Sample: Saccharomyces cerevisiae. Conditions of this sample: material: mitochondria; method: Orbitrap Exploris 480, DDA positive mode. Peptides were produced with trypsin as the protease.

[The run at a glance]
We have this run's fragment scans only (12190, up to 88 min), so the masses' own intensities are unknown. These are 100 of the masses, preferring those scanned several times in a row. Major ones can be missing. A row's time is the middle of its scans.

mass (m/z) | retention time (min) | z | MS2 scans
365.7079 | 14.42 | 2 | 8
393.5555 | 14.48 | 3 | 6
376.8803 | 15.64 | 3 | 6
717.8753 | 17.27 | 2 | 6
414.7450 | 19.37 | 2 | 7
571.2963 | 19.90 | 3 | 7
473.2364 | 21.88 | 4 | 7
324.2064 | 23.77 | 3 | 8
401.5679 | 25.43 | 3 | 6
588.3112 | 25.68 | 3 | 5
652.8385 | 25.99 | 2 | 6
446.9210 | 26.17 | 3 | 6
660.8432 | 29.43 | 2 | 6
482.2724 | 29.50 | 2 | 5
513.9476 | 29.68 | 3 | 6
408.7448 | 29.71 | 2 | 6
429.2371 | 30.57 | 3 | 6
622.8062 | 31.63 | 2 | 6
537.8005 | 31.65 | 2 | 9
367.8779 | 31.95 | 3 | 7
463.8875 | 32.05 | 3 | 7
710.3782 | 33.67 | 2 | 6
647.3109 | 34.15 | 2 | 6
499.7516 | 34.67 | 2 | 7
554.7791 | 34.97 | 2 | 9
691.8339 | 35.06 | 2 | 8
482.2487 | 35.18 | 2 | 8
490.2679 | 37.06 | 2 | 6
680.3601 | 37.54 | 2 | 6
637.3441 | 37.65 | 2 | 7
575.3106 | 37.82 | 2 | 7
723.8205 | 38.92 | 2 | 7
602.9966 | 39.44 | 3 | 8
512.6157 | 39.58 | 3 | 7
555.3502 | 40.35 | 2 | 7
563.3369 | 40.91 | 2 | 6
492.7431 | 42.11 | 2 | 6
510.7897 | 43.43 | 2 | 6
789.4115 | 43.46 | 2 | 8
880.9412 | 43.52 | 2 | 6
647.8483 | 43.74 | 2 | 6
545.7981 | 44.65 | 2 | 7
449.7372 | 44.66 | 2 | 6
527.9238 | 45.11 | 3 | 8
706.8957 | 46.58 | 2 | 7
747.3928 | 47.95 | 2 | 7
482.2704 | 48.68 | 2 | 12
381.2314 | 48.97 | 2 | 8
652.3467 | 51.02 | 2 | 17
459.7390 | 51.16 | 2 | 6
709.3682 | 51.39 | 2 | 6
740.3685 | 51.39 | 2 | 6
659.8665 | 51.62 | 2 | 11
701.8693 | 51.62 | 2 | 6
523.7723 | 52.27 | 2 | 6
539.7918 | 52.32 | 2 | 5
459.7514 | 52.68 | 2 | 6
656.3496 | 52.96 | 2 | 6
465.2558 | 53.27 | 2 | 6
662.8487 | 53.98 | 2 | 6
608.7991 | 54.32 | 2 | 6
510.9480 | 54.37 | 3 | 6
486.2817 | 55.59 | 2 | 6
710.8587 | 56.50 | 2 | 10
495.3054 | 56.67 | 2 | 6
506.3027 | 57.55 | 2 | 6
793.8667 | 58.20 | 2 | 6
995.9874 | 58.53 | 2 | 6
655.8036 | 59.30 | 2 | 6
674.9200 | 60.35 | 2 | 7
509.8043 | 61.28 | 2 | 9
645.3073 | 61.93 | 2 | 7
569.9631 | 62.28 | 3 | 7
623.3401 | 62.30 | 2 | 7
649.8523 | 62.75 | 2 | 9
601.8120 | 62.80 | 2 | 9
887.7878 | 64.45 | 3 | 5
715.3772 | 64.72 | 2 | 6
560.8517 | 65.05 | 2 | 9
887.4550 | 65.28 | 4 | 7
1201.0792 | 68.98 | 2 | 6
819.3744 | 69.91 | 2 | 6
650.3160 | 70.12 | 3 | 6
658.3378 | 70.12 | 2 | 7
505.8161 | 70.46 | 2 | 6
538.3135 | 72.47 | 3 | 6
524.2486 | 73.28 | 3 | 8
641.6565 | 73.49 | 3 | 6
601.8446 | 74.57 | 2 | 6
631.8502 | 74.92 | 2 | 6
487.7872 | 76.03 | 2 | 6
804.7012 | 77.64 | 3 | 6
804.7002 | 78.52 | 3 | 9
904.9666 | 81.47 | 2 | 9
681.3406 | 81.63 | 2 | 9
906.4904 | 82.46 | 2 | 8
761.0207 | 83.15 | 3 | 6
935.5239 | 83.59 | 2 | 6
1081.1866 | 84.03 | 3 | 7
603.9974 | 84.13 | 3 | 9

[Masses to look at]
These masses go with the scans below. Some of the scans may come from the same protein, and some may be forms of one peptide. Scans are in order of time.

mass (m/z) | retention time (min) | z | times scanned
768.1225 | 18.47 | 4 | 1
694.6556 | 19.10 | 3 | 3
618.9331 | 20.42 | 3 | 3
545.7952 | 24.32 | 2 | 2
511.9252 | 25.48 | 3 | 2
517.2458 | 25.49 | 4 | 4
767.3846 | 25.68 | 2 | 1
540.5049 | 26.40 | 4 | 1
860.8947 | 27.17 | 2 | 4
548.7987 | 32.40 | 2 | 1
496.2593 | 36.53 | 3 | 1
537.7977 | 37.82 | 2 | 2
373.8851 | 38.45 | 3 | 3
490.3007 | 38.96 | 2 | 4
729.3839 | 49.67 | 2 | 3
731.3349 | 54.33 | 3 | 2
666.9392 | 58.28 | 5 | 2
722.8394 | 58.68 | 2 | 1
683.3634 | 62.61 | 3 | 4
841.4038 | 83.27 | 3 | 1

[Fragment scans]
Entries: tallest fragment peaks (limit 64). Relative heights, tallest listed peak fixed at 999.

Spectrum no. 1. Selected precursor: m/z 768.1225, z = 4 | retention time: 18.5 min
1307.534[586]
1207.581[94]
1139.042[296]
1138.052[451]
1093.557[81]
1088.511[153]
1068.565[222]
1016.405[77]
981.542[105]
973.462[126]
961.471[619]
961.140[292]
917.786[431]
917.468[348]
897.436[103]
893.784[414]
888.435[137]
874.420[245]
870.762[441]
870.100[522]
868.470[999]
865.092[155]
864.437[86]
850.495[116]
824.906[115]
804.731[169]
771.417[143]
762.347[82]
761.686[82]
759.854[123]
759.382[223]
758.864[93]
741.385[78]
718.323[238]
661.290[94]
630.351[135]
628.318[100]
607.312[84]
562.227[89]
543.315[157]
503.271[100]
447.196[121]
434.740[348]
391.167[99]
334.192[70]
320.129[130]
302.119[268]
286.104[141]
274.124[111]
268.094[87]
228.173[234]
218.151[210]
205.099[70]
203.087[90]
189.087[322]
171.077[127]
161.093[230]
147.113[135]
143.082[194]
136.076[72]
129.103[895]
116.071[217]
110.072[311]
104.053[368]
Proposed sequence: STMAAPVHPQQQQQPNAYSHPPAAGAQTR (prob. 90%)
Source protein: Mitochondrial intermembrane space cysteine motif-containing protein MIX17 (MIX17, Q03667)
Assigned peaks:
1307.534[586] = ?
1207.581[94] = ?
1139.042[296] = ?
1138.052[451] = y21^2+
1093.557[81] = ?
1088.511[153] = ?
1068.565[222] = ?
1016.405[77] = ?
981.542[105] = ?
973.462[126] = ?
961.471[619] = y18^2+
961.140[292] = y27^3+
917.786[431] = ?
917.468[348] = y26^3+
897.436[103] = y17^2+
893.784[414] = y25^3+
888.435[137] = y17-18^2+
874.420[245] = b9-18
870.762[441] = ?
870.100[522] = y24^3+
868.470[999] = y9
865.092[155] = ?
864.437[86] = ?
850.495[116] = ?
824.906[115] = y16-17^2+
804.731[169] = y22^3+
771.417[143] = y8
762.347[82] = ?
761.686[82] = ?
759.854[123] = ?
759.382[223] = ?
758.864[93] = ?
741.385[78] = ?
718.323[238] = ?
661.290[94] = ?
630.351[135] = ?
628.318[100] = y12^2+
607.312[84] = ?
562.227[89] = ?
543.315[157] = ?
503.271[100] = y10^2+
447.196[121] = ?
434.740[348] = y9^2+
391.167[99] = b4
334.192[70] = internal-PVH
320.129[130] = b3
302.119[268] = b3-18
286.104[141] = ?
274.124[111] = internal-MAA
268.094[87] = ?
228.173[234] = ?
218.151[210] = ?
205.099[70] = ?
203.087[90] = internal-MA
189.087[322] = b2
171.077[127] = b2-18
161.093[230] = a2
147.113[135] = ?
143.082[194] = internal-AA
136.076[72] = imm. Y
129.103[895] = ?
116.071[217] = ?
110.072[311] = imm. H
104.053[368] = imm. M

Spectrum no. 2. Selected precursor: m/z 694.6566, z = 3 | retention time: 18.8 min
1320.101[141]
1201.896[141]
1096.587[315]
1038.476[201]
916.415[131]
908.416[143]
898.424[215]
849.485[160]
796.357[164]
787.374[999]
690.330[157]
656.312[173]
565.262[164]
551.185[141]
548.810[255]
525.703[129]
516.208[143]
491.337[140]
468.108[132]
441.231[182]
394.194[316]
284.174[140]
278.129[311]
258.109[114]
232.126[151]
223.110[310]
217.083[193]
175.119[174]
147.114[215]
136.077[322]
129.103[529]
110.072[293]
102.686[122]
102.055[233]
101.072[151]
Proposed sequence: VKEYM(+15.99)EIEQEPYNEHK (prob. 90%)
Source protein: ATP-dependent bile acid permease (YBT1, P32386)
Assigned peaks:
1320.101[141] = ?
1201.896[141] = ?
1096.587[315] = ?
1038.476[201] = b8
916.415[131] = y7
908.416[143] = ?
898.424[215] = y7-18
849.485[160] = ?
796.357[164] = b6
787.374[999] = y6
690.330[157] = y5
656.312[173] = ?
565.262[164] = ?
551.185[141] = ?
548.810[255] = ?
525.703[129] = ?
516.208[143] = ?
491.337[140] = ?
468.108[132] = ?
441.231[182] = ?
394.194[316] = y6^2+
284.174[140] = y2
278.129[311] = ?
258.109[114] = ?
232.126[151] = ?
223.110[310] = ?
217.083[193] = ?
175.119[174] = ?
147.114[215] = y1
136.077[322] = imm. Y
129.103[529] = y1-18
110.072[293] = imm. H
102.686[122] = ?
102.055[233] = imm. E
101.072[151] = imm. Q

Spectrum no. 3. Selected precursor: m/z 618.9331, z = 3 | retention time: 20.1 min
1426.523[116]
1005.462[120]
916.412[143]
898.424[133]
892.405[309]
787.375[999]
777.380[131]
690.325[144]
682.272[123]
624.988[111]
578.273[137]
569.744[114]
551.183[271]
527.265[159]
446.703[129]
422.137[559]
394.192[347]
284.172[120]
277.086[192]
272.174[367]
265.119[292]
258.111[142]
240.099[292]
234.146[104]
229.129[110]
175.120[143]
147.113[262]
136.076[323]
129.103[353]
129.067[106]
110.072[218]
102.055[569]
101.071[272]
Compared with scan 2, this peptide measures about 227.17 Da lighter. Shared peaks include scan 2's y1, y2, y5, y6, y6^2+ and y7.
Proposed sequence: EYM(+15.99)EIEQEPYNEHK (prob. 99%)
Source protein: ATP-dependent bile acid permease (YBT1, P32386)
Assigned peaks:
1426.523[116] = ?
1005.462[120] = ?
916.412[143] = y7
898.424[133] = ?
892.405[309] = ?
787.375[999] = y6
777.380[131] = ?
690.325[144] = y5
682.272[123] = b5
624.988[111] = ?
578.273[137] = ?
569.744[114] = ?
551.183[271] = b4-18
527.265[159] = y4
446.703[129] = ?
422.137[559] = b3-18
394.192[347] = y6^2+
284.172[120] = y2
277.086[192] = internal-M(+15.99)E
272.174[367] = ?
265.119[292] = a2
258.111[142] = internal-EQ
240.099[292] = internal-EQ-18
234.146[104] = ?
229.129[110] = ?
175.120[143] = ?
147.113[262] = y1
136.076[323] = imm. Y
129.103[353] = y1-18
129.067[106] = ?
110.072[218] = imm. H
102.055[569] = a1
101.071[272] = imm. Q

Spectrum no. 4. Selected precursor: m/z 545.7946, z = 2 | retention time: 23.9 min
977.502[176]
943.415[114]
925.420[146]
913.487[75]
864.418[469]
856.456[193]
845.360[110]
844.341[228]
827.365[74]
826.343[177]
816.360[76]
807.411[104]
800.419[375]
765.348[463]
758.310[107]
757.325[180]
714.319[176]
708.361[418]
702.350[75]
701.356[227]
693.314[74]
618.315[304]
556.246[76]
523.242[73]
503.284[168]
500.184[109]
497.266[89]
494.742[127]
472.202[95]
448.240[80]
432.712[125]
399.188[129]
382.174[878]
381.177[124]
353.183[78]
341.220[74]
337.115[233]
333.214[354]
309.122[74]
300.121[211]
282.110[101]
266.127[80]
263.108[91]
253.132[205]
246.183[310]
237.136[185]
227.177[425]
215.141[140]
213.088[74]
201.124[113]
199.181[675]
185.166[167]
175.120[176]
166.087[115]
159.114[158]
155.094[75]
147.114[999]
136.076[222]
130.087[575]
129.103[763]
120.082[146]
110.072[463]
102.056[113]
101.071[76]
Proposed sequence: ILVM(+15.99)DAGEVK (prob. 90%); or IIVM(+15.99)DAGEVK (prob. 10%)
Leucine and isoleucine cannot be told apart here.
Source protein: ATP-dependent bile acid permease (YBT1, P32386) (or a close relative)
Assigned peaks (top candidate):
977.502[176] = y9
943.415[114] = ?
925.420[146] = ?
913.487[75] = ?
864.418[469] = y8
856.456[193] = ?
845.360[110] = ?
844.341[228] = ?
827.365[74] = ?
826.343[177] = ?
816.360[76] = ?
807.411[104] = ?
800.419[375] = y8-64
765.348[463] = y7
758.310[107] = ?
757.325[180] = ?
714.319[176] = ?
708.361[418] = ?
702.350[75] = ?
701.356[227] = ?
693.314[74] = ?
618.315[304] = y6
556.246[76] = ?
523.242[73] = ?
503.284[168] = y5
500.184[109] = ?
497.266[89] = ?
494.742[127] = ?
472.202[95] = ?
448.240[80] = ?
432.712[125] = y8^2+
399.188[129] = ?
382.174[878] = ?
381.177[124] = ?
353.183[78] = ?
341.220[74] = ?
337.115[233] = ?
333.214[354] = ?
309.122[74] = ?
300.121[211] = ?
282.110[101] = ?
266.127[80] = ?
263.108[91] = ?
253.132[205] = ?
246.183[310] = y2
237.136[185] = ?
227.177[425] = b2
215.141[140] = ?
213.088[74] = ?
201.124[113] = ?
199.181[675] = a2
185.166[167] = ?
175.120[176] = ?
166.087[115] = ?
159.114[158] = ?
155.094[75] = ?
147.114[999] = y1
136.076[222] = ?
130.087[575] = y1-17
129.103[763] = y1-18
120.082[146] = ?
110.072[463] = ?
102.056[113] = imm. E
101.071[76] = ?

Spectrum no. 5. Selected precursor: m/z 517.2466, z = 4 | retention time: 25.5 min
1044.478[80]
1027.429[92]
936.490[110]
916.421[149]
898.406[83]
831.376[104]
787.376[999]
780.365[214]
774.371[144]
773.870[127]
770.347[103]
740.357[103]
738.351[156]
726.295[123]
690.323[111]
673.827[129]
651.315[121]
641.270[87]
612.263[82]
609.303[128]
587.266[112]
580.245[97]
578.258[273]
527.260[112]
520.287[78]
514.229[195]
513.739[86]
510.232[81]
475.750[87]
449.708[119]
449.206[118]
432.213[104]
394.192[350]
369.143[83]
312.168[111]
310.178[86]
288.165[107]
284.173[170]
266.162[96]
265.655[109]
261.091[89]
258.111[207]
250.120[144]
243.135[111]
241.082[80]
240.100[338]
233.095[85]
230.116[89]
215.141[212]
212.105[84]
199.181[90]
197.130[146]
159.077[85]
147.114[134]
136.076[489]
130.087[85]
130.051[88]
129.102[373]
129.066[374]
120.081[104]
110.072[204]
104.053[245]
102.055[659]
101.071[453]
Relative to scan 2, the neutral mass is about 15.99 Da lighter. Shared peaks include scan 2's y1, y2, y5, y6, y6^2+ and y7. Moved by the same mass: that scan's b6 to 780.365.
Proposed sequence: VKEYMEIEQEPYNEHK (prob. 90%)
Source protein: ATP-dependent bile acid permease (YBT1, P32386)
Assigned peaks:
1044.478[80] = y8
1027.429[92] = ?
936.490[110] = ?
916.421[149] = y7
898.406[83] = y7-18
831.376[104] = ?
787.376[999] = y6
780.365[214] = b6
774.371[144] = ?
773.870[127] = ?
770.347[103] = ?
740.357[103] = ?
738.351[156] = ?
726.295[123] = ?
690.323[111] = y5
673.827[129] = ?
651.315[121] = b5
641.270[87] = internal-PYNEH
612.263[82] = ?
609.303[128] = ?
587.266[112] = y9^2+
580.245[97] = ?
578.258[273] = y9-18^2+
527.260[112] = y4
520.287[78] = ?
514.229[195] = y8-17^2+
513.739[86] = y8-18^2+
510.232[81] = y4-17
475.750[87] = ?
449.708[119] = y7-18^2+
449.206[118] = ?
432.213[104] = ?
394.192[350] = y6^2+
369.143[83] = ?
312.168[111] = ?
310.178[86] = ?
288.165[107] = ?
284.173[170] = y2
266.162[96] = y2-18
265.655[109] = ?
261.091[89] = internal-ME
258.111[207] = internal-EQ
250.120[144] = ?
243.135[111] = internal-EI
241.082[80] = ?
240.100[338] = internal-EQ-18
233.095[85] = internal-ME-28
230.116[89] = internal-EQ-28
215.141[212] = internal-EI-28
212.105[84] = ?
199.181[90] = ?
197.130[146] = ?
159.077[85] = ?
147.114[134] = y1
136.076[489] = imm. Y
130.087[85] = y1-17
130.051[88] = ?
129.102[373] = y1-18
129.066[374] = ?
120.081[104] = ?
110.072[204] = imm. H
104.053[245] = imm. M
102.055[659] = imm. E
101.071[453] = imm. Q

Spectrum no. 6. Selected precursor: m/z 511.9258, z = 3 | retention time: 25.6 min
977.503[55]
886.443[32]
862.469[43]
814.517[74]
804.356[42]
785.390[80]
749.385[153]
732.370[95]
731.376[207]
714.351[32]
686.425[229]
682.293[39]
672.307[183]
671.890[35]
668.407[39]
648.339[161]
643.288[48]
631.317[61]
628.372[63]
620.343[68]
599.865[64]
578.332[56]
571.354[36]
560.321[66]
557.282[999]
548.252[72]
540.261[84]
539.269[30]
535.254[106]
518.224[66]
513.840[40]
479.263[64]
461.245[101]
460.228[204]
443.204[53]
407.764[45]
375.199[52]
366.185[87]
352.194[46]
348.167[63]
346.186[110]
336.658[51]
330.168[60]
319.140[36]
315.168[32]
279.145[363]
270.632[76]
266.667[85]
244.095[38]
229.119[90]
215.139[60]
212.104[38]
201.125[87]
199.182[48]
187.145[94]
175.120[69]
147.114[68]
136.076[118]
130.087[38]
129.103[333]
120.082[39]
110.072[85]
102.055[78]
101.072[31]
Proposed sequence: KYDQLTIDPNGNR (prob. 99%)
Source protein: ATP-dependent bile acid permease (YBT1, P32386)
Assigned peaks:
977.503[55] = b8
886.443[32] = y8
862.469[43] = b7
814.517[74] = ?
804.356[42] = ?
785.390[80] = y7
749.385[153] = b6
732.370[95] = ?
731.376[207] = b6-18
714.351[32] = ?
686.425[229] = ?
682.293[39] = ?
672.307[183] = y6
671.890[35] = ?
668.407[39] = ?
648.339[161] = b5
643.288[48] = ?
631.317[61] = b5-17
628.372[63] = ?
620.343[68] = a5
599.865[64] = ?
578.332[56] = ?
571.354[36] = ?
560.321[66] = ?
557.282[999] = y5
548.252[72] = ?
540.261[84] = y5-17
539.269[30] = ?
535.254[106] = b4
518.224[66] = b4-17
513.840[40] = ?
479.263[64] = ?
461.245[101] = ?
460.228[204] = y4
443.204[53] = y4-17
407.764[45] = ?
375.199[52] = b6^2+
366.185[87] = ?
352.194[46] = ?
348.167[63] = ?
346.186[110] = y3
336.658[51] = y6^2+
330.168[60] = internal-TID
319.140[36] = ?
315.168[32] = ?
279.145[363] = y5^2+
270.632[76] = y5-17^2+
266.667[85] = ?
244.095[38] = internal-DQ
229.119[90] = internal-ID
215.139[60] = internal-LT
212.104[38] = internal-PN
201.125[87] = internal-ID-28
199.182[48] = ?
187.145[94] = internal-LT-28
175.120[69] = y1
147.114[68] = ?
136.076[118] = imm. Y
130.087[38] = ?
129.103[333] = ?
120.082[39] = ?
110.072[85] = ?
102.055[78] = ?
101.072[31] = imm. Q

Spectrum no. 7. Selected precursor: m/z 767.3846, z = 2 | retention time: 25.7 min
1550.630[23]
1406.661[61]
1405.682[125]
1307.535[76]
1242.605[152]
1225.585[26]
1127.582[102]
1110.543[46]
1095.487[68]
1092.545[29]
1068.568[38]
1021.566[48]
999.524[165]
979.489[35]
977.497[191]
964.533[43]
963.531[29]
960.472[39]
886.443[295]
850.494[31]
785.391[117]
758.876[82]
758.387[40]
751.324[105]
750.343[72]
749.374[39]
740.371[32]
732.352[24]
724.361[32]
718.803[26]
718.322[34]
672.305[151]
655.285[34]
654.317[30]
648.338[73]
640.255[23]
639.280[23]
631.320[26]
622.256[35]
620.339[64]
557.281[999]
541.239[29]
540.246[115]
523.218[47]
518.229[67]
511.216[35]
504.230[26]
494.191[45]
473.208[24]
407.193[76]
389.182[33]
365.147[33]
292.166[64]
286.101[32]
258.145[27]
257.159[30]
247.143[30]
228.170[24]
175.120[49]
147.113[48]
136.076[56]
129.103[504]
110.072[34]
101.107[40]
Same neutral mass as scan 6, in a different charge state and at about the same time. Shared peaks include scan 6's b5, b8, y1, y5, y6, y7 and y8.
Proposed sequence: KYDQLTIDPNGNR (prob. 99%)
Source protein: ATP-dependent bile acid permease (YBT1, P32386)
Assigned peaks:
1550.630[23] = ?
1406.661[61] = ?
1405.682[125] = y12
1307.535[76] = ?
1242.605[152] = y11
1225.585[26] = y11-17
1127.582[102] = y10
1110.543[46] = y10-17
1095.487[68] = ?
1092.545[29] = ?
1068.568[38] = ?
1021.566[48] = ?
999.524[165] = y9
979.489[35] = ?
977.497[191] = b8
964.533[43] = ?
963.531[29] = ?
960.472[39] = b8-17
886.443[295] = y8
850.494[31] = ?
785.391[117] = y7
758.876[82] = precursor-17^2+
758.387[40] = precursor-18^2+
751.324[105] = ?
750.343[72] = ?
749.374[39] = ?
740.371[32] = ?
732.352[24] = b6-17
724.361[32] = ?
718.803[26] = ?
718.322[34] = ?
672.305[151] = y6
655.285[34] = y6-17
654.317[30] = ?
648.338[73] = b5
640.255[23] = ?
639.280[23] = ?
631.320[26] = ?
622.256[35] = ?
620.339[64] = a5
557.281[999] = y5
541.239[29] = ?
540.246[115] = ?
523.218[47] = ?
518.229[67] = b4-17
511.216[35] = ?
504.230[26] = ?
494.191[45] = ?
473.208[24] = ?
407.193[76] = b3
389.182[33] = b3-18
365.147[33] = ?
292.166[64] = b2
286.101[32] = ?
258.145[27] = ?
257.159[30] = ?
247.143[30] = ?
228.170[24] = ?
175.120[49] = y1
147.113[48] = ?
136.076[56] = imm. Y
129.103[504] = ?
110.072[34] = ?
101.107[40] = a1

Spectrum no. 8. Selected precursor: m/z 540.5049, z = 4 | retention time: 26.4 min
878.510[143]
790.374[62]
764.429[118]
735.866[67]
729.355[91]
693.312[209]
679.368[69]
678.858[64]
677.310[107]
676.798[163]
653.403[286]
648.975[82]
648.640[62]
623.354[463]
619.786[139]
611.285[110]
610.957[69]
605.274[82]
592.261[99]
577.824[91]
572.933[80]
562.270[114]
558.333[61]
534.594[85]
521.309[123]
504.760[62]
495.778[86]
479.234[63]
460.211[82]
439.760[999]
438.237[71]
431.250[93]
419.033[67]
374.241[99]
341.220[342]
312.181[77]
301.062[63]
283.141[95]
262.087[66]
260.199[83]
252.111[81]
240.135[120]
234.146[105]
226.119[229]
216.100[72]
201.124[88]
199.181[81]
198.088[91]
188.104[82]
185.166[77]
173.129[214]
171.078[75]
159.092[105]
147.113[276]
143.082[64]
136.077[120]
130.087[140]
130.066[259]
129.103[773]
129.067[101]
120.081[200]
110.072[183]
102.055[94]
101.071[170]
Proposed sequence: NTINHNLNDDDEDKFNLK (prob. 99%)
Source protein: Protein PAR32 (PAR32, Q12515)
Assigned peaks:
878.510[143] = ?
790.374[62] = y13^2+
764.429[118] = y6
735.866[67] = ?
729.355[91] = ?
693.312[209] = ?
679.368[69] = ?
678.858[64] = ?
677.310[107] = b6-17
676.798[163] = y11^2+
653.403[286] = ?
648.975[82] = y16^3+ 13C
648.640[62] = y16^3+
623.354[463] = ?
619.786[139] = y10^2+
611.285[110] = ?
610.957[69] = y15^3+
605.274[82] = ?
592.261[99] = ?
577.824[91] = ?
572.933[80] = y14^3+
562.270[114] = y9^2+
558.333[61] = ?
534.594[85] = ?
521.309[123] = y4
504.760[62] = y8^2+
495.778[86] = ?
479.234[63] = ?
460.211[82] = ?
439.760[999] = ?
438.237[71] = y7-18^2+
431.250[93] = ?
419.033[67] = ?
374.241[99] = y3
341.220[342] = ?
312.181[77] = ?
301.062[63] = ?
283.141[95] = ?
262.087[66] = ?
260.199[83] = y2
252.111[81] = ?
240.135[120] = ?
234.146[105] = ?
226.119[229] = ?
216.100[72] = b2
201.124[88] = ?
199.181[81] = ?
198.088[91] = b2-18
188.104[82] = a2
185.166[77] = ?
173.129[214] = ?
171.078[75] = ?
159.092[105] = ?
147.113[276] = y1
143.082[64] = ?
136.077[120] = ?
130.087[140] = y1-17
130.066[259] = ?
129.103[773] = y1-18
129.067[101] = ?
120.081[200] = imm. F
110.072[183] = imm. H
102.055[94] = imm. E
101.071[170] = ?

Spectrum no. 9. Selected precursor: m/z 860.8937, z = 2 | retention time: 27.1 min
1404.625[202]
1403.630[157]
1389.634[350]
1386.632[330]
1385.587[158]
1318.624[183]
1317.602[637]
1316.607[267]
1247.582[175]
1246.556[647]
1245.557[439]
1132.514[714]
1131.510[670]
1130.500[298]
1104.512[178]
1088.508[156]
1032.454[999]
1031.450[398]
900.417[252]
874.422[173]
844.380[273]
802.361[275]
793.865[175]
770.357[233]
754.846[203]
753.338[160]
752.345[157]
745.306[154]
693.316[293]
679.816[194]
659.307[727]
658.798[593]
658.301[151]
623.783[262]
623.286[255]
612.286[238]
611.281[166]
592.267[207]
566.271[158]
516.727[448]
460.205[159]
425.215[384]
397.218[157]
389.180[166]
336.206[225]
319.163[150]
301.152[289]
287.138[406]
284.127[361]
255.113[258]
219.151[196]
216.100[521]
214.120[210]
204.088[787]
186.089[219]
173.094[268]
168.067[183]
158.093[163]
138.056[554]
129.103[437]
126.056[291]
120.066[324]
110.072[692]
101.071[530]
Proposed sequence: STVHGEGTFDVNASQAT (prob. 90%)
Source protein: Probable oxidoreductase AIM17 (AIM17, P23180)
Assigned peaks:
1404.625[202] = ?
1403.630[157] = ?
1389.634[350] = ?
1386.632[330] = ?
1385.587[158] = ?
1318.624[183] = ?
1317.602[637] = ?
1316.607[267] = ?
1247.582[175] = ?
1246.556[647] = ?
1245.557[439] = ?
1132.514[714] = ?
1131.510[670] = ?
1130.500[298] = ?
1104.512[178] = ?
1088.508[156] = ?
1032.454[999] = ?
1031.450[398] = b10
900.417[252] = ?
874.422[173] = ?
844.380[273] = ?
802.361[275] = ?
793.865[175] = ?
770.357[233] = ?
754.846[203] = ?
753.338[160] = ?
752.345[157] = ?
745.306[154] = ?
693.316[293] = ?
679.816[194] = ?
659.307[727] = ?
658.798[593] = ?
658.301[151] = b13^2+
623.783[262] = ?
623.286[255] = ?
612.286[238] = ?
611.281[166] = b6
592.267[207] = ?
566.271[158] = ?
516.727[448] = ?
460.205[159] = y5-17
425.215[384] = b4
397.218[157] = a4
389.180[166] = ?
336.206[225] = ?
319.163[150] = y3
301.152[289] = y3-18
287.138[406] = ?
284.127[361] = ?
255.113[258] = ?
219.151[196] = ?
216.100[521] = ?
214.120[210] = ?
204.088[787] = ?
186.089[219] = ?
173.094[268] = y2-18
168.067[183] = ?
158.093[163] = ?
138.056[554] = ?
129.103[437] = ?
126.056[291] = ?
120.066[324] = y1
110.072[692] = imm. H
101.071[530] = imm. Q

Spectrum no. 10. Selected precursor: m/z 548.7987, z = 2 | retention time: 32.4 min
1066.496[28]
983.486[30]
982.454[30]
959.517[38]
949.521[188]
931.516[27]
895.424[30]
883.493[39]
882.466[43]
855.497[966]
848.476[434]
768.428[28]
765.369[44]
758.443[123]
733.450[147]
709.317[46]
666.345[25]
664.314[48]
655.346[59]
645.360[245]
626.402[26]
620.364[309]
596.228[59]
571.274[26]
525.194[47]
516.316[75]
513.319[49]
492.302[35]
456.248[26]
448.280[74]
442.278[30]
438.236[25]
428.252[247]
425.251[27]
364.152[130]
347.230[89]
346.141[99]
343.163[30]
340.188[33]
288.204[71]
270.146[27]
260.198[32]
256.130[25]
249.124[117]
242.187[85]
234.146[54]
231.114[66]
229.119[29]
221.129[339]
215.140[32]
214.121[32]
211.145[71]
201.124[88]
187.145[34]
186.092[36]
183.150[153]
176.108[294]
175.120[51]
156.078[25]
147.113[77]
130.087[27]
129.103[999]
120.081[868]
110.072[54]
Proposed sequence: FTDIATTSLK (prob. 99%)
Source protein: Ribosome-recycling factor, mitochondrial (RRF1, P38771)
Assigned peaks:
1066.496[28] = ?
983.486[30] = ?
982.454[30] = ?
959.517[38] = ?
949.521[188] = y9
931.516[27] = y9-18
895.424[30] = ?
883.493[39] = ?
882.466[43] = ?
855.497[966] = ?
848.476[434] = y8
768.428[28] = ?
765.369[44] = ?
758.443[123] = ?
733.450[147] = y7
709.317[46] = ?
666.345[25] = ?
664.314[48] = ?
655.346[59] = ?
645.360[245] = ?
626.402[26] = ?
620.364[309] = y6
596.228[59] = ?
571.274[26] = ?
525.194[47] = ?
516.316[75] = ?
513.319[49] = ?
492.302[35] = ?
456.248[26] = ?
448.280[74] = y4
442.278[30] = ?
438.236[25] = ?
428.252[247] = ?
425.251[27] = ?
364.152[130] = b3
347.230[89] = y3
346.141[99] = b3-18
343.163[30] = ?
340.188[33] = ?
288.204[71] = ?
270.146[27] = ?
260.198[32] = y2
256.130[25] = ?
249.124[117] = b2
242.187[85] = y2-18
234.146[54] = ?
231.114[66] = b2-18
229.119[29] = ?
221.129[339] = a2
215.140[32] = ?
214.121[32] = ?
211.145[71] = ?
201.124[88] = ?
187.145[34] = ?
186.092[36] = ?
183.150[153] = ?
176.108[294] = ?
175.120[51] = ?
156.078[25] = ?
147.113[77] = y1
130.087[27] = y1-17
129.103[999] = y1-18
120.081[868] = imm. F
110.072[54] = ?

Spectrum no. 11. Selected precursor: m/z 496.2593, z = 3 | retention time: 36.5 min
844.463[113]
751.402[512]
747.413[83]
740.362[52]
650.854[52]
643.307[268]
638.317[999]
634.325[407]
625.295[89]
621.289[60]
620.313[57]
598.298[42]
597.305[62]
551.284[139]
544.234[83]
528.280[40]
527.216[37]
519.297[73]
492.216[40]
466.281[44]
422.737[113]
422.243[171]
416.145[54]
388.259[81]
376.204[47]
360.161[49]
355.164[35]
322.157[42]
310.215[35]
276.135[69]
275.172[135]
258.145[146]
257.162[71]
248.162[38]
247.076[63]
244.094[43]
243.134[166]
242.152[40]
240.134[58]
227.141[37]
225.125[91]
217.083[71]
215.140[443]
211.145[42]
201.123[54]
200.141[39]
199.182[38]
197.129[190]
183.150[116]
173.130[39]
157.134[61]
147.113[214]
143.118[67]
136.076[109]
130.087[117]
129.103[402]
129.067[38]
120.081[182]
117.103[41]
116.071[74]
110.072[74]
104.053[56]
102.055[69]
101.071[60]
Proposed sequence: VKDQGDPIDMLQK (prob. 99%)
Source protein: ATP-dependent bile acid permease (YBT1, P32386)
Assigned peaks:
844.463[113] = y7
751.402[512] = ?
747.413[83] = y6
740.362[52] = b7
650.854[52] = ?
643.307[268] = b6
638.317[999] = ?
634.325[407] = y5
625.295[89] = b6-18
621.289[60] = ?
620.313[57] = ?
598.298[42] = ?
597.305[62] = ?
551.284[139] = ?
544.234[83] = ?
528.280[40] = b5
527.216[37] = ?
519.297[73] = y4
492.216[40] = ?
466.281[44] = ?
422.737[113] = y7^2+
422.243[171] = ?
416.145[54] = internal-DQGD
388.259[81] = y3
376.204[47] = ?
360.161[49] = internal-IDM
355.164[35] = ?
322.157[42] = b6^2+
310.215[35] = ?
276.135[69] = ?
275.172[135] = y2
258.145[146] = y2-17
257.162[71] = y2-18
248.162[38] = ?
247.076[63] = ?
244.094[43] = ?
243.134[166] = ?
242.152[40] = ?
240.134[58] = ?
227.141[37] = ?
225.125[91] = ?
217.083[71] = ?
215.140[443] = ?
211.145[42] = b2-17
201.123[54] = ?
200.141[39] = ?
199.182[38] = ?
197.129[190] = ?
183.150[116] = ?
173.130[39] = ?
157.134[61] = ?
147.113[214] = y1
143.118[67] = ?
136.076[109] = ?
130.087[117] = y1-17
129.103[402] = y1-18
129.067[38] = ?
120.081[182] = ?
117.103[41] = ?
116.071[74] = ?
110.072[74] = ?
104.053[56] = imm. M
102.055[69] = ?
101.071[60] = imm. Q

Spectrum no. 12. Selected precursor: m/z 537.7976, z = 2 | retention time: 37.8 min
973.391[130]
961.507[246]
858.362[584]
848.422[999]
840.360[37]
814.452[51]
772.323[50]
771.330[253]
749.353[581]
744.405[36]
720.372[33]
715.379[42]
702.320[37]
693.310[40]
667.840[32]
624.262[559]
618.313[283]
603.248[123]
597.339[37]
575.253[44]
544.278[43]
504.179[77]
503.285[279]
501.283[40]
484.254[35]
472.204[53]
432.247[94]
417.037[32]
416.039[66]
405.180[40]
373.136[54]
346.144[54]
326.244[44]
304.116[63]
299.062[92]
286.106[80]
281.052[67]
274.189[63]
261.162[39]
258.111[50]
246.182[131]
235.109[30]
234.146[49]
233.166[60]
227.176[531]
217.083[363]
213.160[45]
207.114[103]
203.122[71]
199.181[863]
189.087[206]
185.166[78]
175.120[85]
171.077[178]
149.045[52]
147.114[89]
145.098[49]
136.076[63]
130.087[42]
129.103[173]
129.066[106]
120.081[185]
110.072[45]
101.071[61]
Relative to scan 4, the neutral mass is about 15.99 Da lighter. Shared peaks include scan 4's b2, y1, y2, y5 and y6. Shifted by that mass: scan 4's y7 to 749.353, y8 to 848.422, y9 to 961.507.
Proposed sequence: ILVMDAGEVK (prob. 90%); or IIVMDAGEVK (prob. 10%)
Leucine and isoleucine cannot be told apart here.
Source protein: ATP-dependent bile acid permease (YBT1, P32386) (or a close relative)
Assigned peaks (top candidate):
973.391[130] = ?
961.507[246] = y9
858.362[584] = ?
848.422[999] = y8
840.360[37] = ?
814.452[51] = ?
772.323[50] = ?
771.330[253] = ?
749.353[581] = y7
744.405[36] = ?
720.372[33] = ?
715.379[42] = ?
702.320[37] = ?
693.310[40] = ?
667.840[32] = ?
624.262[559] = ?
618.313[283] = y6
603.248[123] = ?
597.339[37] = ?
575.253[44] = ?
544.278[43] = ?
504.179[77] = ?
503.285[279] = y5
501.283[40] = ?
484.254[35] = ?
472.204[53] = ?
432.247[94] = y4
417.037[32] = ?
416.039[66] = ?
405.180[40] = ?
373.136[54] = internal-DAGE
346.144[54] = internal-VMD
326.244[44] = b3
304.116[63] = ?
299.062[92] = ?
286.106[80] = ?
281.052[67] = ?
274.189[63] = ?
261.162[39] = ?
258.111[50] = internal-AGE
246.182[131] = y2
235.109[30] = ?
234.146[49] = ?
233.166[60] = ?
227.176[531] = b2
217.083[363] = ?
213.160[45] = internal-LV
207.114[103] = ?
203.122[71] = ?
199.181[863] = a2
189.087[206] = ?
185.166[78] = internal-LV-28
175.120[85] = ?
171.077[178] = ?
149.045[52] = ?
147.114[89] = y1
145.098[49] = ?
136.076[63] = ?
130.087[42] = y1-17
129.103[173] = y1-18
129.066[106] = internal-AG
120.081[185] = ?
110.072[45] = ?
101.071[61] = internal-AG-28

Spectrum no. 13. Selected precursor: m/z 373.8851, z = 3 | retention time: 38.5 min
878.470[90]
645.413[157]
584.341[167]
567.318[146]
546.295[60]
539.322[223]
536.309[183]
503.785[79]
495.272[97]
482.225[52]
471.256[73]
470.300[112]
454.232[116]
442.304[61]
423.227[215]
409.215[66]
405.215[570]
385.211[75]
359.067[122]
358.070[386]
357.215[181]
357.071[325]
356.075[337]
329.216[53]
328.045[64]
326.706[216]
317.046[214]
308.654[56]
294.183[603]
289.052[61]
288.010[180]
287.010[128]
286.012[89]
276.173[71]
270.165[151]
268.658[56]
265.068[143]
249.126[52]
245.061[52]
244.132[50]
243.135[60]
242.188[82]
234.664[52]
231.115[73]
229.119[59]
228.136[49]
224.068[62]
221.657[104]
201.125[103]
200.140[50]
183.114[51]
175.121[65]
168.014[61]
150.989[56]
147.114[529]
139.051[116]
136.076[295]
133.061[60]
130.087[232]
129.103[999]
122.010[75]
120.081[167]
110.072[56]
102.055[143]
Proposed sequence: LKDLNIEFK (prob. 99%)
Source protein: ATP-dependent bile acid permease (YBT1, P32386)
Assigned peaks:
878.470[90] = y7
645.413[157] = ?
584.341[167] = b5
567.318[146] = b5-17
546.295[60] = ?
539.322[223] = ?
536.309[183] = y4
503.785[79] = y8^2+
495.272[97] = y8-17^2+
482.225[52] = ?
471.256[73] = internal-KDLN
470.300[112] = b4
454.232[116] = ?
442.304[61] = a4
423.227[215] = y3
409.215[66] = ?
405.215[570] = y3-18
385.211[75] = ?
359.067[122] = ?
358.070[386] = ?
357.215[181] = b3
357.071[325] = ?
356.075[337] = ?
329.216[53] = ?
328.045[64] = ?
326.706[216] = ?
317.046[214] = ?
308.654[56] = ?
294.183[603] = y2
289.052[61] = ?
288.010[180] = ?
287.010[128] = ?
286.012[89] = ?
276.173[71] = y2-18
270.165[151] = ?
268.658[56] = y4^2+
265.068[143] = ?
249.126[52] = ?
245.061[52] = ?
244.132[50] = ?
243.135[60] = ?
242.188[82] = b2
234.664[52] = ?
231.115[73] = ?
229.119[59] = ?
228.136[49] = ?
224.068[62] = ?
221.657[104] = ?
201.125[103] = ?
200.140[50] = ?
183.114[51] = ?
175.121[65] = ?
168.014[61] = ?
150.989[56] = ?
147.114[529] = y1
139.051[116] = ?
136.076[295] = ?
133.061[60] = ?
130.087[232] = y1-17
129.103[999] = y1-18
122.010[75] = ?
120.081[167] = imm. F
110.072[56] = ?
102.055[143] = imm. E

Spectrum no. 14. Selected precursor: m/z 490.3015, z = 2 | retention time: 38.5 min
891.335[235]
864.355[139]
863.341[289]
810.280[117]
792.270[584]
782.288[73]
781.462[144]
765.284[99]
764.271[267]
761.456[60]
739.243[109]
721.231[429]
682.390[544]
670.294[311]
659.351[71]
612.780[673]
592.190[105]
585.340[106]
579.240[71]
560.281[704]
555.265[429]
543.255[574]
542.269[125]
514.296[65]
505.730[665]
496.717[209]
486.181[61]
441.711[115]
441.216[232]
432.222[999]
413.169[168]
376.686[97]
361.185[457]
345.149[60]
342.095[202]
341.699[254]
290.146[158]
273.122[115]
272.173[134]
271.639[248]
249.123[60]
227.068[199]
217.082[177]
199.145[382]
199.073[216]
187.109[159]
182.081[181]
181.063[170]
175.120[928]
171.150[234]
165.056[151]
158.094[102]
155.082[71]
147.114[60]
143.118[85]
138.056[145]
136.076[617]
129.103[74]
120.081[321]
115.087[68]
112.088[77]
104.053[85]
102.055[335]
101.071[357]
Proposed sequence: VVVPALEPR (prob. 99%)
Source protein: ATP-dependent bile acid permease (YBT1, P32386)
Assigned peaks:
891.335[235] = ?
864.355[139] = ?
863.341[289] = ?
810.280[117] = ?
792.270[584] = ?
782.288[73] = ?
781.462[144] = y7
765.284[99] = ?
764.271[267] = ?
761.456[60] = ?
739.243[109] = ?
721.231[429] = ?
682.390[544] = y6
670.294[311] = ?
659.351[71] = ?
612.780[673] = ?
592.190[105] = ?
585.340[106] = y5
579.240[71] = ?
560.281[704] = ?
555.265[429] = ?
543.255[574] = ?
542.269[125] = ?
514.296[65] = y4
505.730[665] = ?
496.717[209] = ?
486.181[61] = ?
441.711[115] = ?
441.216[232] = ?
432.222[999] = ?
413.169[168] = ?
376.686[97] = ?
361.185[457] = ?
345.149[60] = ?
342.095[202] = ?
341.699[254] = y6^2+
290.146[158] = ?
273.122[115] = ?
272.173[134] = y2
271.639[248] = ?
249.123[60] = ?
227.068[199] = ?
217.082[177] = ?
199.145[382] = b2
199.073[216] = ?
187.109[159] = ?
182.081[181] = ?
181.063[170] = ?
175.120[928] = y1
171.150[234] = a2
165.056[151] = ?
158.094[102] = y1-17
155.082[71] = ?
147.114[60] = ?
143.118[85] = ?
138.056[145] = ?
136.076[617] = ?
129.103[74] = ?
120.081[321] = ?
115.087[68] = ?
112.088[77] = imm. R-17
104.053[85] = ?
102.055[335] = imm. E
101.071[357] = ?

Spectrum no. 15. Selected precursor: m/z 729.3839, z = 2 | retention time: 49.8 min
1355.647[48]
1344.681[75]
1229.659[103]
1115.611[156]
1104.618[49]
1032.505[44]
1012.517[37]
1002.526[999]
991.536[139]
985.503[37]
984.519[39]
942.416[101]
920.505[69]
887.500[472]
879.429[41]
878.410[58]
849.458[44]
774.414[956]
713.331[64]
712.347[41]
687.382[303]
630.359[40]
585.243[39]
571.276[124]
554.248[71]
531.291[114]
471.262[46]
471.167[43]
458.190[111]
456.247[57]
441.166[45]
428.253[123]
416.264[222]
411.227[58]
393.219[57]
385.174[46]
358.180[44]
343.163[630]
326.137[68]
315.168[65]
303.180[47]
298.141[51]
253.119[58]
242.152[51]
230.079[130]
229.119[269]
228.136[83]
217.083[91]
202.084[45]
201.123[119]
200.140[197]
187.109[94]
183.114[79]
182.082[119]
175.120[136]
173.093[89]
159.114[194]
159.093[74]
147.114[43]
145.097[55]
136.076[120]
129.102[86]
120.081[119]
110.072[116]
Proposed sequence: IDNIDISGVDLQR (prob. 99%)
Source protein: ATP-dependent bile acid permease (YBT1, P32386)
Assigned peaks:
1355.647[48] = ?
1344.681[75] = y12
1229.659[103] = y11
1115.611[156] = y10
1104.618[49] = ?
1032.505[44] = ?
1012.517[37] = ?
1002.526[999] = y9
991.536[139] = ?
985.503[37] = y9-17
984.519[39] = y9-18
942.416[101] = ?
920.505[69] = ?
887.500[472] = y8
879.429[41] = ?
878.410[58] = ?
849.458[44] = ?
774.414[956] = y7
713.331[64] = ?
712.347[41] = ?
687.382[303] = y6
630.359[40] = y5
585.243[39] = ?
571.276[124] = b5
554.248[71] = b5-17
531.291[114] = y4
471.262[46] = ?
471.167[43] = ?
458.190[111] = internal-DNID
456.247[57] = b4
441.166[45] = ?
428.253[123] = a4
416.264[222] = y3
411.227[58] = ?
393.219[57] = ?
385.174[46] = ?
358.180[44] = ?
343.163[630] = b3
326.137[68] = b3-17
315.168[65] = a3
303.180[47] = y2
298.141[51] = ?
253.119[58] = ?
242.152[51] = internal-LQ
230.079[130] = internal-DN
229.119[269] = b2
228.136[83] = internal-NI
217.083[91] = ?
202.084[45] = internal-DN-28
201.123[119] = a2
200.140[197] = internal-NI-28
187.109[94] = ?
183.114[79] = ?
182.082[119] = ?
175.120[136] = y1
173.093[89] = ?
159.114[194] = ?
159.093[74] = ?
147.114[43] = ?
145.097[55] = ?
136.076[120] = ?
129.102[86] = ?
120.081[119] = ?
110.072[116] = ?

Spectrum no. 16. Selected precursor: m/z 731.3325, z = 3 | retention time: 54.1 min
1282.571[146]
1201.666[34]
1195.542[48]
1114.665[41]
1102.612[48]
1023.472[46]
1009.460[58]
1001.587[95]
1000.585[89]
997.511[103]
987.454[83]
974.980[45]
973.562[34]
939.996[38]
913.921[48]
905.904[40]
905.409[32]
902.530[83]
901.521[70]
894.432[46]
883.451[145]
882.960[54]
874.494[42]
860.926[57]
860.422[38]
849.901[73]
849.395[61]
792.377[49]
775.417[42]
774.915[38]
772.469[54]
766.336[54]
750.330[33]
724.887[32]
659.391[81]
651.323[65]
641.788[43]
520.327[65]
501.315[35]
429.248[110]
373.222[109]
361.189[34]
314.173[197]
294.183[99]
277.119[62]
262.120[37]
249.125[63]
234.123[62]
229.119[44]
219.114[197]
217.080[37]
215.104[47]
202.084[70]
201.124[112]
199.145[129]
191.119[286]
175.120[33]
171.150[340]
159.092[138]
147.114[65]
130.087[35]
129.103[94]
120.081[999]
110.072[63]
Proposed sequence: FAFENSTISWDKDNQDFK (prob. 99%)
Source protein: ATP-dependent bile acid permease (YBT1, P32386)
Assigned peaks:
1282.571[146] = y10
1201.666[34] = ?
1195.542[48] = y9
1114.665[41] = ?
1102.612[48] = ?
1023.472[46] = ?
1009.460[58] = y8
1001.587[95] = ?
1000.585[89] = ?
997.511[103] = ?
987.454[83] = y16^2+
974.980[45] = ?
973.562[34] = ?
939.996[38] = ?
913.921[48] = y15^2+
905.904[40] = y15-17^2+ 13C
905.409[32] = y15-17^2+
902.530[83] = ?
901.521[70] = ?
894.432[46] = y7
883.451[145] = ?
882.960[54] = ?
874.494[42] = ?
860.926[57] = ?
860.422[38] = ?
849.901[73] = y14^2+ 13C
849.395[61] = y14^2+
792.377[49] = y13^2+
775.417[42] = ?
774.915[38] = ?
772.469[54] = ?
766.336[54] = y6
750.330[33] = ?
724.887[32] = ?
659.391[81] = ?
651.323[65] = ?
641.788[43] = y10^2+
520.327[65] = ?
501.315[35] = ?
429.248[110] = ?
373.222[109] = ?
361.189[34] = ?
314.173[197] = ?
294.183[99] = y2
277.119[62] = internal-FE
262.120[37] = ?
249.125[63] = internal-FE-28
234.123[62] = ?
229.119[44] = ?
219.114[197] = b2
217.080[37] = ?
215.104[47] = ?
202.084[70] = internal-NS
201.124[112] = internal-IS
199.145[129] = ?
191.119[286] = a2
175.120[33] = ?
171.150[340] = ?
159.092[138] = imm. W
147.114[65] = y1
130.087[35] = y1-17
129.103[94] = y1-18
120.081[999] = imm. F
110.072[63] = ?
Probably mixed in: NFVEVETPILSSK, 2+, precursor 731.89. Ions: b2 (262.120) | b3 (361.189) | y8 (874.494) | y9 (973.562) | y11 (1201.666)

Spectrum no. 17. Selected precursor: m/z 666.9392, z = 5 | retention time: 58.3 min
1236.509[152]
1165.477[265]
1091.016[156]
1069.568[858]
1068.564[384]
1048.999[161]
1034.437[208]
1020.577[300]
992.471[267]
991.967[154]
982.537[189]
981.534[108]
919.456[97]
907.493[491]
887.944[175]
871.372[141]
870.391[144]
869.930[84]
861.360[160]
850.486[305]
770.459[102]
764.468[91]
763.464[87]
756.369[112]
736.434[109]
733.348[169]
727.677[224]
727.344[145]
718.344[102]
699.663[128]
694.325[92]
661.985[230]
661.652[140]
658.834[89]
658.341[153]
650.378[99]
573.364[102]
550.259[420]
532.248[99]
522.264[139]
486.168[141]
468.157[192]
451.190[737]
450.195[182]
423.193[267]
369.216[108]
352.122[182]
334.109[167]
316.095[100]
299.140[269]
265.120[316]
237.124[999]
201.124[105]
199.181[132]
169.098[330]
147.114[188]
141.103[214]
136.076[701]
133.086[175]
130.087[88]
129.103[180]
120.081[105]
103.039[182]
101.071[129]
Proposed sequence: YYQSKPLIEHHDINEDNTLLGNYEALIK (prob. 90%)
Source protein: Probable oxidoreductase AIM17 (AIM17, P23180)
Assigned peaks:
1236.509[152] = ?
1165.477[265] = ?
1091.016[156] = b18-17^2+
1069.568[858] = ?
1068.564[384] = ?
1048.999[161] = b17^2+
1034.437[208] = ?
1020.577[300] = y9
992.471[267] = b16^2+ 13C
991.967[154] = b16^2+
982.537[189] = ?
981.534[108] = ?
919.456[97] = ?
907.493[491] = y8
887.944[175] = ?
871.372[141] = ?
870.391[144] = ?
869.930[84] = b14^2+
861.360[160] = ?
850.486[305] = ?
770.459[102] = ?
764.468[91] = ?
763.464[87] = ?
756.369[112] = b12^2+
736.434[109] = y6
733.348[169] = b18^3+
727.677[224] = ?
727.344[145] = ?
718.344[102] = ?
699.663[128] = b17^3+
694.325[92] = ?
661.985[230] = b16^3+ 13C
661.652[140] = b16^3+
658.834[89] = ?
658.341[153] = ?
650.378[99] = ?
573.364[102] = y5
550.259[420] = ?
532.248[99] = ?
522.264[139] = ?
486.168[141] = ?
468.157[192] = ?
451.190[737] = ?
450.195[182] = ?
423.193[267] = ?
369.216[108] = ?
352.122[182] = ?
334.109[167] = ?
316.095[100] = ?
299.140[269] = a2
265.120[316] = ?
237.124[999] = ?
201.124[105] = ?
199.181[132] = ?
169.098[330] = ?
147.114[188] = y1
141.103[214] = ?
136.076[701] = imm. Y
133.086[175] = ?
130.087[88] = y1-17
129.103[180] = y1-18
120.081[105] = ?
103.039[182] = ?
101.071[129] = imm. Q

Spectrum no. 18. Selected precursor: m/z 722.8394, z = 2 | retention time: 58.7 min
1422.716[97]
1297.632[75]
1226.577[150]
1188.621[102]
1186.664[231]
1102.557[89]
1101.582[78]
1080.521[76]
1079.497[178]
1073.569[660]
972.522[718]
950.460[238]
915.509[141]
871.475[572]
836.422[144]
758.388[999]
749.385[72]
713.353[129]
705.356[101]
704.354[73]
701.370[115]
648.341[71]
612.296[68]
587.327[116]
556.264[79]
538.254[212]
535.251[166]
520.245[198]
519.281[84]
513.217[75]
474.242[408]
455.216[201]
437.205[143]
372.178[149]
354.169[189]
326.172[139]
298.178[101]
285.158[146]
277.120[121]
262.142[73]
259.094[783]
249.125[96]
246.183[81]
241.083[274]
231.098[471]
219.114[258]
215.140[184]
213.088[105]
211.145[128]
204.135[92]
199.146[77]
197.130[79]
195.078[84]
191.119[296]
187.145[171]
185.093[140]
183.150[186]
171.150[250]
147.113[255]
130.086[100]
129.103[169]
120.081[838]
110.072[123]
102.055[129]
Against scan 16, the neutral mass is about 747.31 Da lighter. Recurring here: scan 16's b2 and y1. Shifted by that mass: scan 16's y8 to 262.142 (y2 here), y10 to 535.251 (y4 here).
Proposed sequence: FAFENSTISWDK (prob. 99%)
Source protein: ATP-dependent bile acid permease (YBT1, P32386)
Assigned peaks:
1422.716[97] = ?
1297.632[75] = y11
1226.577[150] = y10
1188.621[102] = ?
1186.664[231] = ?
1102.557[89] = ?
1101.582[78] = ?
1080.521[76] = ?
1079.497[178] = y9
1073.569[660] = ?
972.522[718] = ?
950.460[238] = y8
915.509[141] = ?
871.475[572] = ?
836.422[144] = y7
758.388[999] = ?
749.385[72] = y6
713.353[129] = ?
705.356[101] = ?
704.354[73] = ?
701.370[115] = ?
648.341[71] = y5
612.296[68] = ?
587.327[116] = ?
556.264[79] = ?
538.254[212] = ?
535.251[166] = y4
520.245[198] = ?
519.281[84] = ?
513.217[75] = ?
474.242[408] = ?
455.216[201] = ?
437.205[143] = ?
372.178[149] = ?
354.169[189] = ?
326.172[139] = ?
298.178[101] = ?
285.158[146] = ?
277.120[121] = ?
262.142[73] = y2
259.094[783] = ?
249.125[96] = ?
246.183[81] = ?
241.083[274] = ?
231.098[471] = ?
219.114[258] = b2
215.140[184] = ?
213.088[105] = ?
211.145[128] = ?
204.135[92] = ?
199.146[77] = ?
197.130[79] = ?
195.078[84] = ?
191.119[296] = a2
187.145[171] = ?
185.093[140] = ?
183.150[186] = ?
171.150[250] = ?
147.113[255] = y1
130.086[100] = y1-17
129.103[169] = y1-18
120.081[838] = imm. F
110.072[123] = ?
102.055[129] = imm. E

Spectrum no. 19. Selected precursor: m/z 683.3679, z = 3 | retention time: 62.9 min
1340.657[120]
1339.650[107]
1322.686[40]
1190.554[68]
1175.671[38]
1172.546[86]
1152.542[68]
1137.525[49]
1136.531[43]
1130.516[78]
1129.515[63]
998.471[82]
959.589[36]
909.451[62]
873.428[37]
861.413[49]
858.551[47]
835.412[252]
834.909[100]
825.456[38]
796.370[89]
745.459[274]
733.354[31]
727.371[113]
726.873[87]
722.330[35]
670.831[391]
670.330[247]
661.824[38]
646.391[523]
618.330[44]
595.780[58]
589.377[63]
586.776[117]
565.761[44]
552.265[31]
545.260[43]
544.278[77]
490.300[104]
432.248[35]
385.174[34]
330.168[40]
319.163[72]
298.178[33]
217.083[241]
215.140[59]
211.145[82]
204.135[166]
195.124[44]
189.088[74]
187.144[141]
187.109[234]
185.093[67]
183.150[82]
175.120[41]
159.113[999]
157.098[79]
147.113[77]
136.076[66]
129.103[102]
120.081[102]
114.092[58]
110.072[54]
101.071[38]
Proposed sequence: SPIYQHFSETLVGVTTIR (prob. 99%)
Source protein: ATP-dependent bile acid permease (YBT1, P32386)
Assigned peaks:
1340.657[120] = ?
1339.650[107] = ?
1322.686[40] = ?
1190.554[68] = b10
1175.671[38] = y11
1172.546[86] = b10-18
1152.542[68] = ?
1137.525[49] = ?
1136.531[43] = ?
1130.516[78] = ?
1129.515[63] = ?
998.471[82] = ?
959.589[36] = y9
909.451[62] = ?
873.428[37] = b7
861.413[49] = ?
858.551[47] = y8
835.412[252] = ?
834.909[100] = ?
825.456[38] = ?
796.370[89] = ?
745.459[274] = y7
733.354[31] = ?
727.371[113] = ?
726.873[87] = ?
722.330[35] = ?
670.831[391] = ?
670.330[247] = ?
661.824[38] = ?
646.391[523] = y6
618.330[44] = ?
595.780[58] = b10^2+
589.377[63] = ?
586.776[117] = b10-18^2+
565.761[44] = ?
552.265[31] = ?
545.260[43] = b9^2+
544.278[77] = ?
490.300[104] = y4
432.248[35] = ?
385.174[34] = ?
330.168[40] = ?
319.163[72] = ?
298.178[33] = b3
217.083[241] = ?
215.140[59] = ?
211.145[82] = ?
204.135[166] = ?
195.124[44] = ?
189.088[74] = ?
187.144[141] = ?
187.109[234] = ?
185.093[67] = b2
183.150[82] = ?
175.120[41] = y1
159.113[999] = ?
157.098[79] = a2
147.113[77] = ?
136.076[66] = imm. Y
129.103[102] = ?
120.081[102] = imm. F
114.092[58] = ?
110.072[54] = imm. H
101.071[38] = imm. Q

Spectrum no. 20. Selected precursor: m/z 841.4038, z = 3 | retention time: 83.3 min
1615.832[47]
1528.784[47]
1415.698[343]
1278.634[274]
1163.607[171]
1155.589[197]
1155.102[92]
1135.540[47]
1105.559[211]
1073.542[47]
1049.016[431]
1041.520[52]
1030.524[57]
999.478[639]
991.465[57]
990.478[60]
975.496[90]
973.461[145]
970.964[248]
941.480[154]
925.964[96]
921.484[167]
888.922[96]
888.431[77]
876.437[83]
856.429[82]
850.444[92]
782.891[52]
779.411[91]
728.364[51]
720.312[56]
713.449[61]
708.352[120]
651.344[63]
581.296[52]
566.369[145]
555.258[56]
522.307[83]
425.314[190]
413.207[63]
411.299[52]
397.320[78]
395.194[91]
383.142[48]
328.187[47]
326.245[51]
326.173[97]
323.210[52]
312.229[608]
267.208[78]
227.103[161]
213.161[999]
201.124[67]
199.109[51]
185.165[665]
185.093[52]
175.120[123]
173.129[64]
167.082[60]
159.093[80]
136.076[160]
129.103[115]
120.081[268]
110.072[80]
Proposed sequence: unassigned

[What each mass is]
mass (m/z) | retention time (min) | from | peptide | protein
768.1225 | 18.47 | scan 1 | STMAAPVHPQQQQQPNAYSHPPAAGAQTR | MIX17
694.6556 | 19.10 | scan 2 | VKEYM(+15.99)EIEQEPYNEHK | YBT1
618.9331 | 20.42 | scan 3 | EYM(+15.99)EIEQEPYNEHK | YBT1
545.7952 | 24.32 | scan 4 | ILVM(+15.99)DAGEVK | YBT1 (or a close relative)
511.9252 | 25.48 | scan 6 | KYDQLTIDPNGNR | YBT1
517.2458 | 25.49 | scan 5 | VKEYMEIEQEPYNEHK | YBT1
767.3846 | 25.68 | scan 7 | KYDQLTIDPNGNR | YBT1
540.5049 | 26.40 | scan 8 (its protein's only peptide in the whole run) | NTINHNLNDDDEDKFNLK | PAR32 (rests on one peptide)
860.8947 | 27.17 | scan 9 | STVHGEGTFDVNASQAT | AIM17
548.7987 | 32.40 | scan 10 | FTDIATTSLK | RRF1
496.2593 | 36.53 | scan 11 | VKDQGDPIDMLQK | YBT1
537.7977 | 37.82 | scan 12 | ILVMDAGEVK | YBT1 (or a close relative)
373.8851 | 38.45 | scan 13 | LKDLNIEFK | YBT1
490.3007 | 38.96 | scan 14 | VVVPALEPR | YBT1
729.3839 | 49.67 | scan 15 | IDNIDISGVDLQR | YBT1
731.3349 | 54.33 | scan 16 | FAFENSTISWDKDNQDFK | YBT1
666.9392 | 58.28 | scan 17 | YYQSKPLIEHHDINEDNTLLGNYEALIK | AIM17
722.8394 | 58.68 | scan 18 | FAFENSTISWDK | YBT1
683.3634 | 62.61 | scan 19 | SPIYQHFSETLVGVTTIR | YBT1
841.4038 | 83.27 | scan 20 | not assigned | -

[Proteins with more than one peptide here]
- Scans 2, 3, 4, 5, 6, 7, 11, 12, 13, 14, 15, 16, 18 and 19: 11 peptides of ATP-dependent bile acid permease (YBT1, P32386). These scans cover residues 681-720, 753-761, 913-925, 1238-1255, 1353-1368, 1441-1453 and 1606-1615 of its 1661 residues. 1 of the peptides could also come from a close relative.
- Scans 9 and 17: 2 peptides of Probable oxidoreductase AIM17 (AIM17, P23180). These scans cover residues 216-232 and 317-344 of its 465 residues.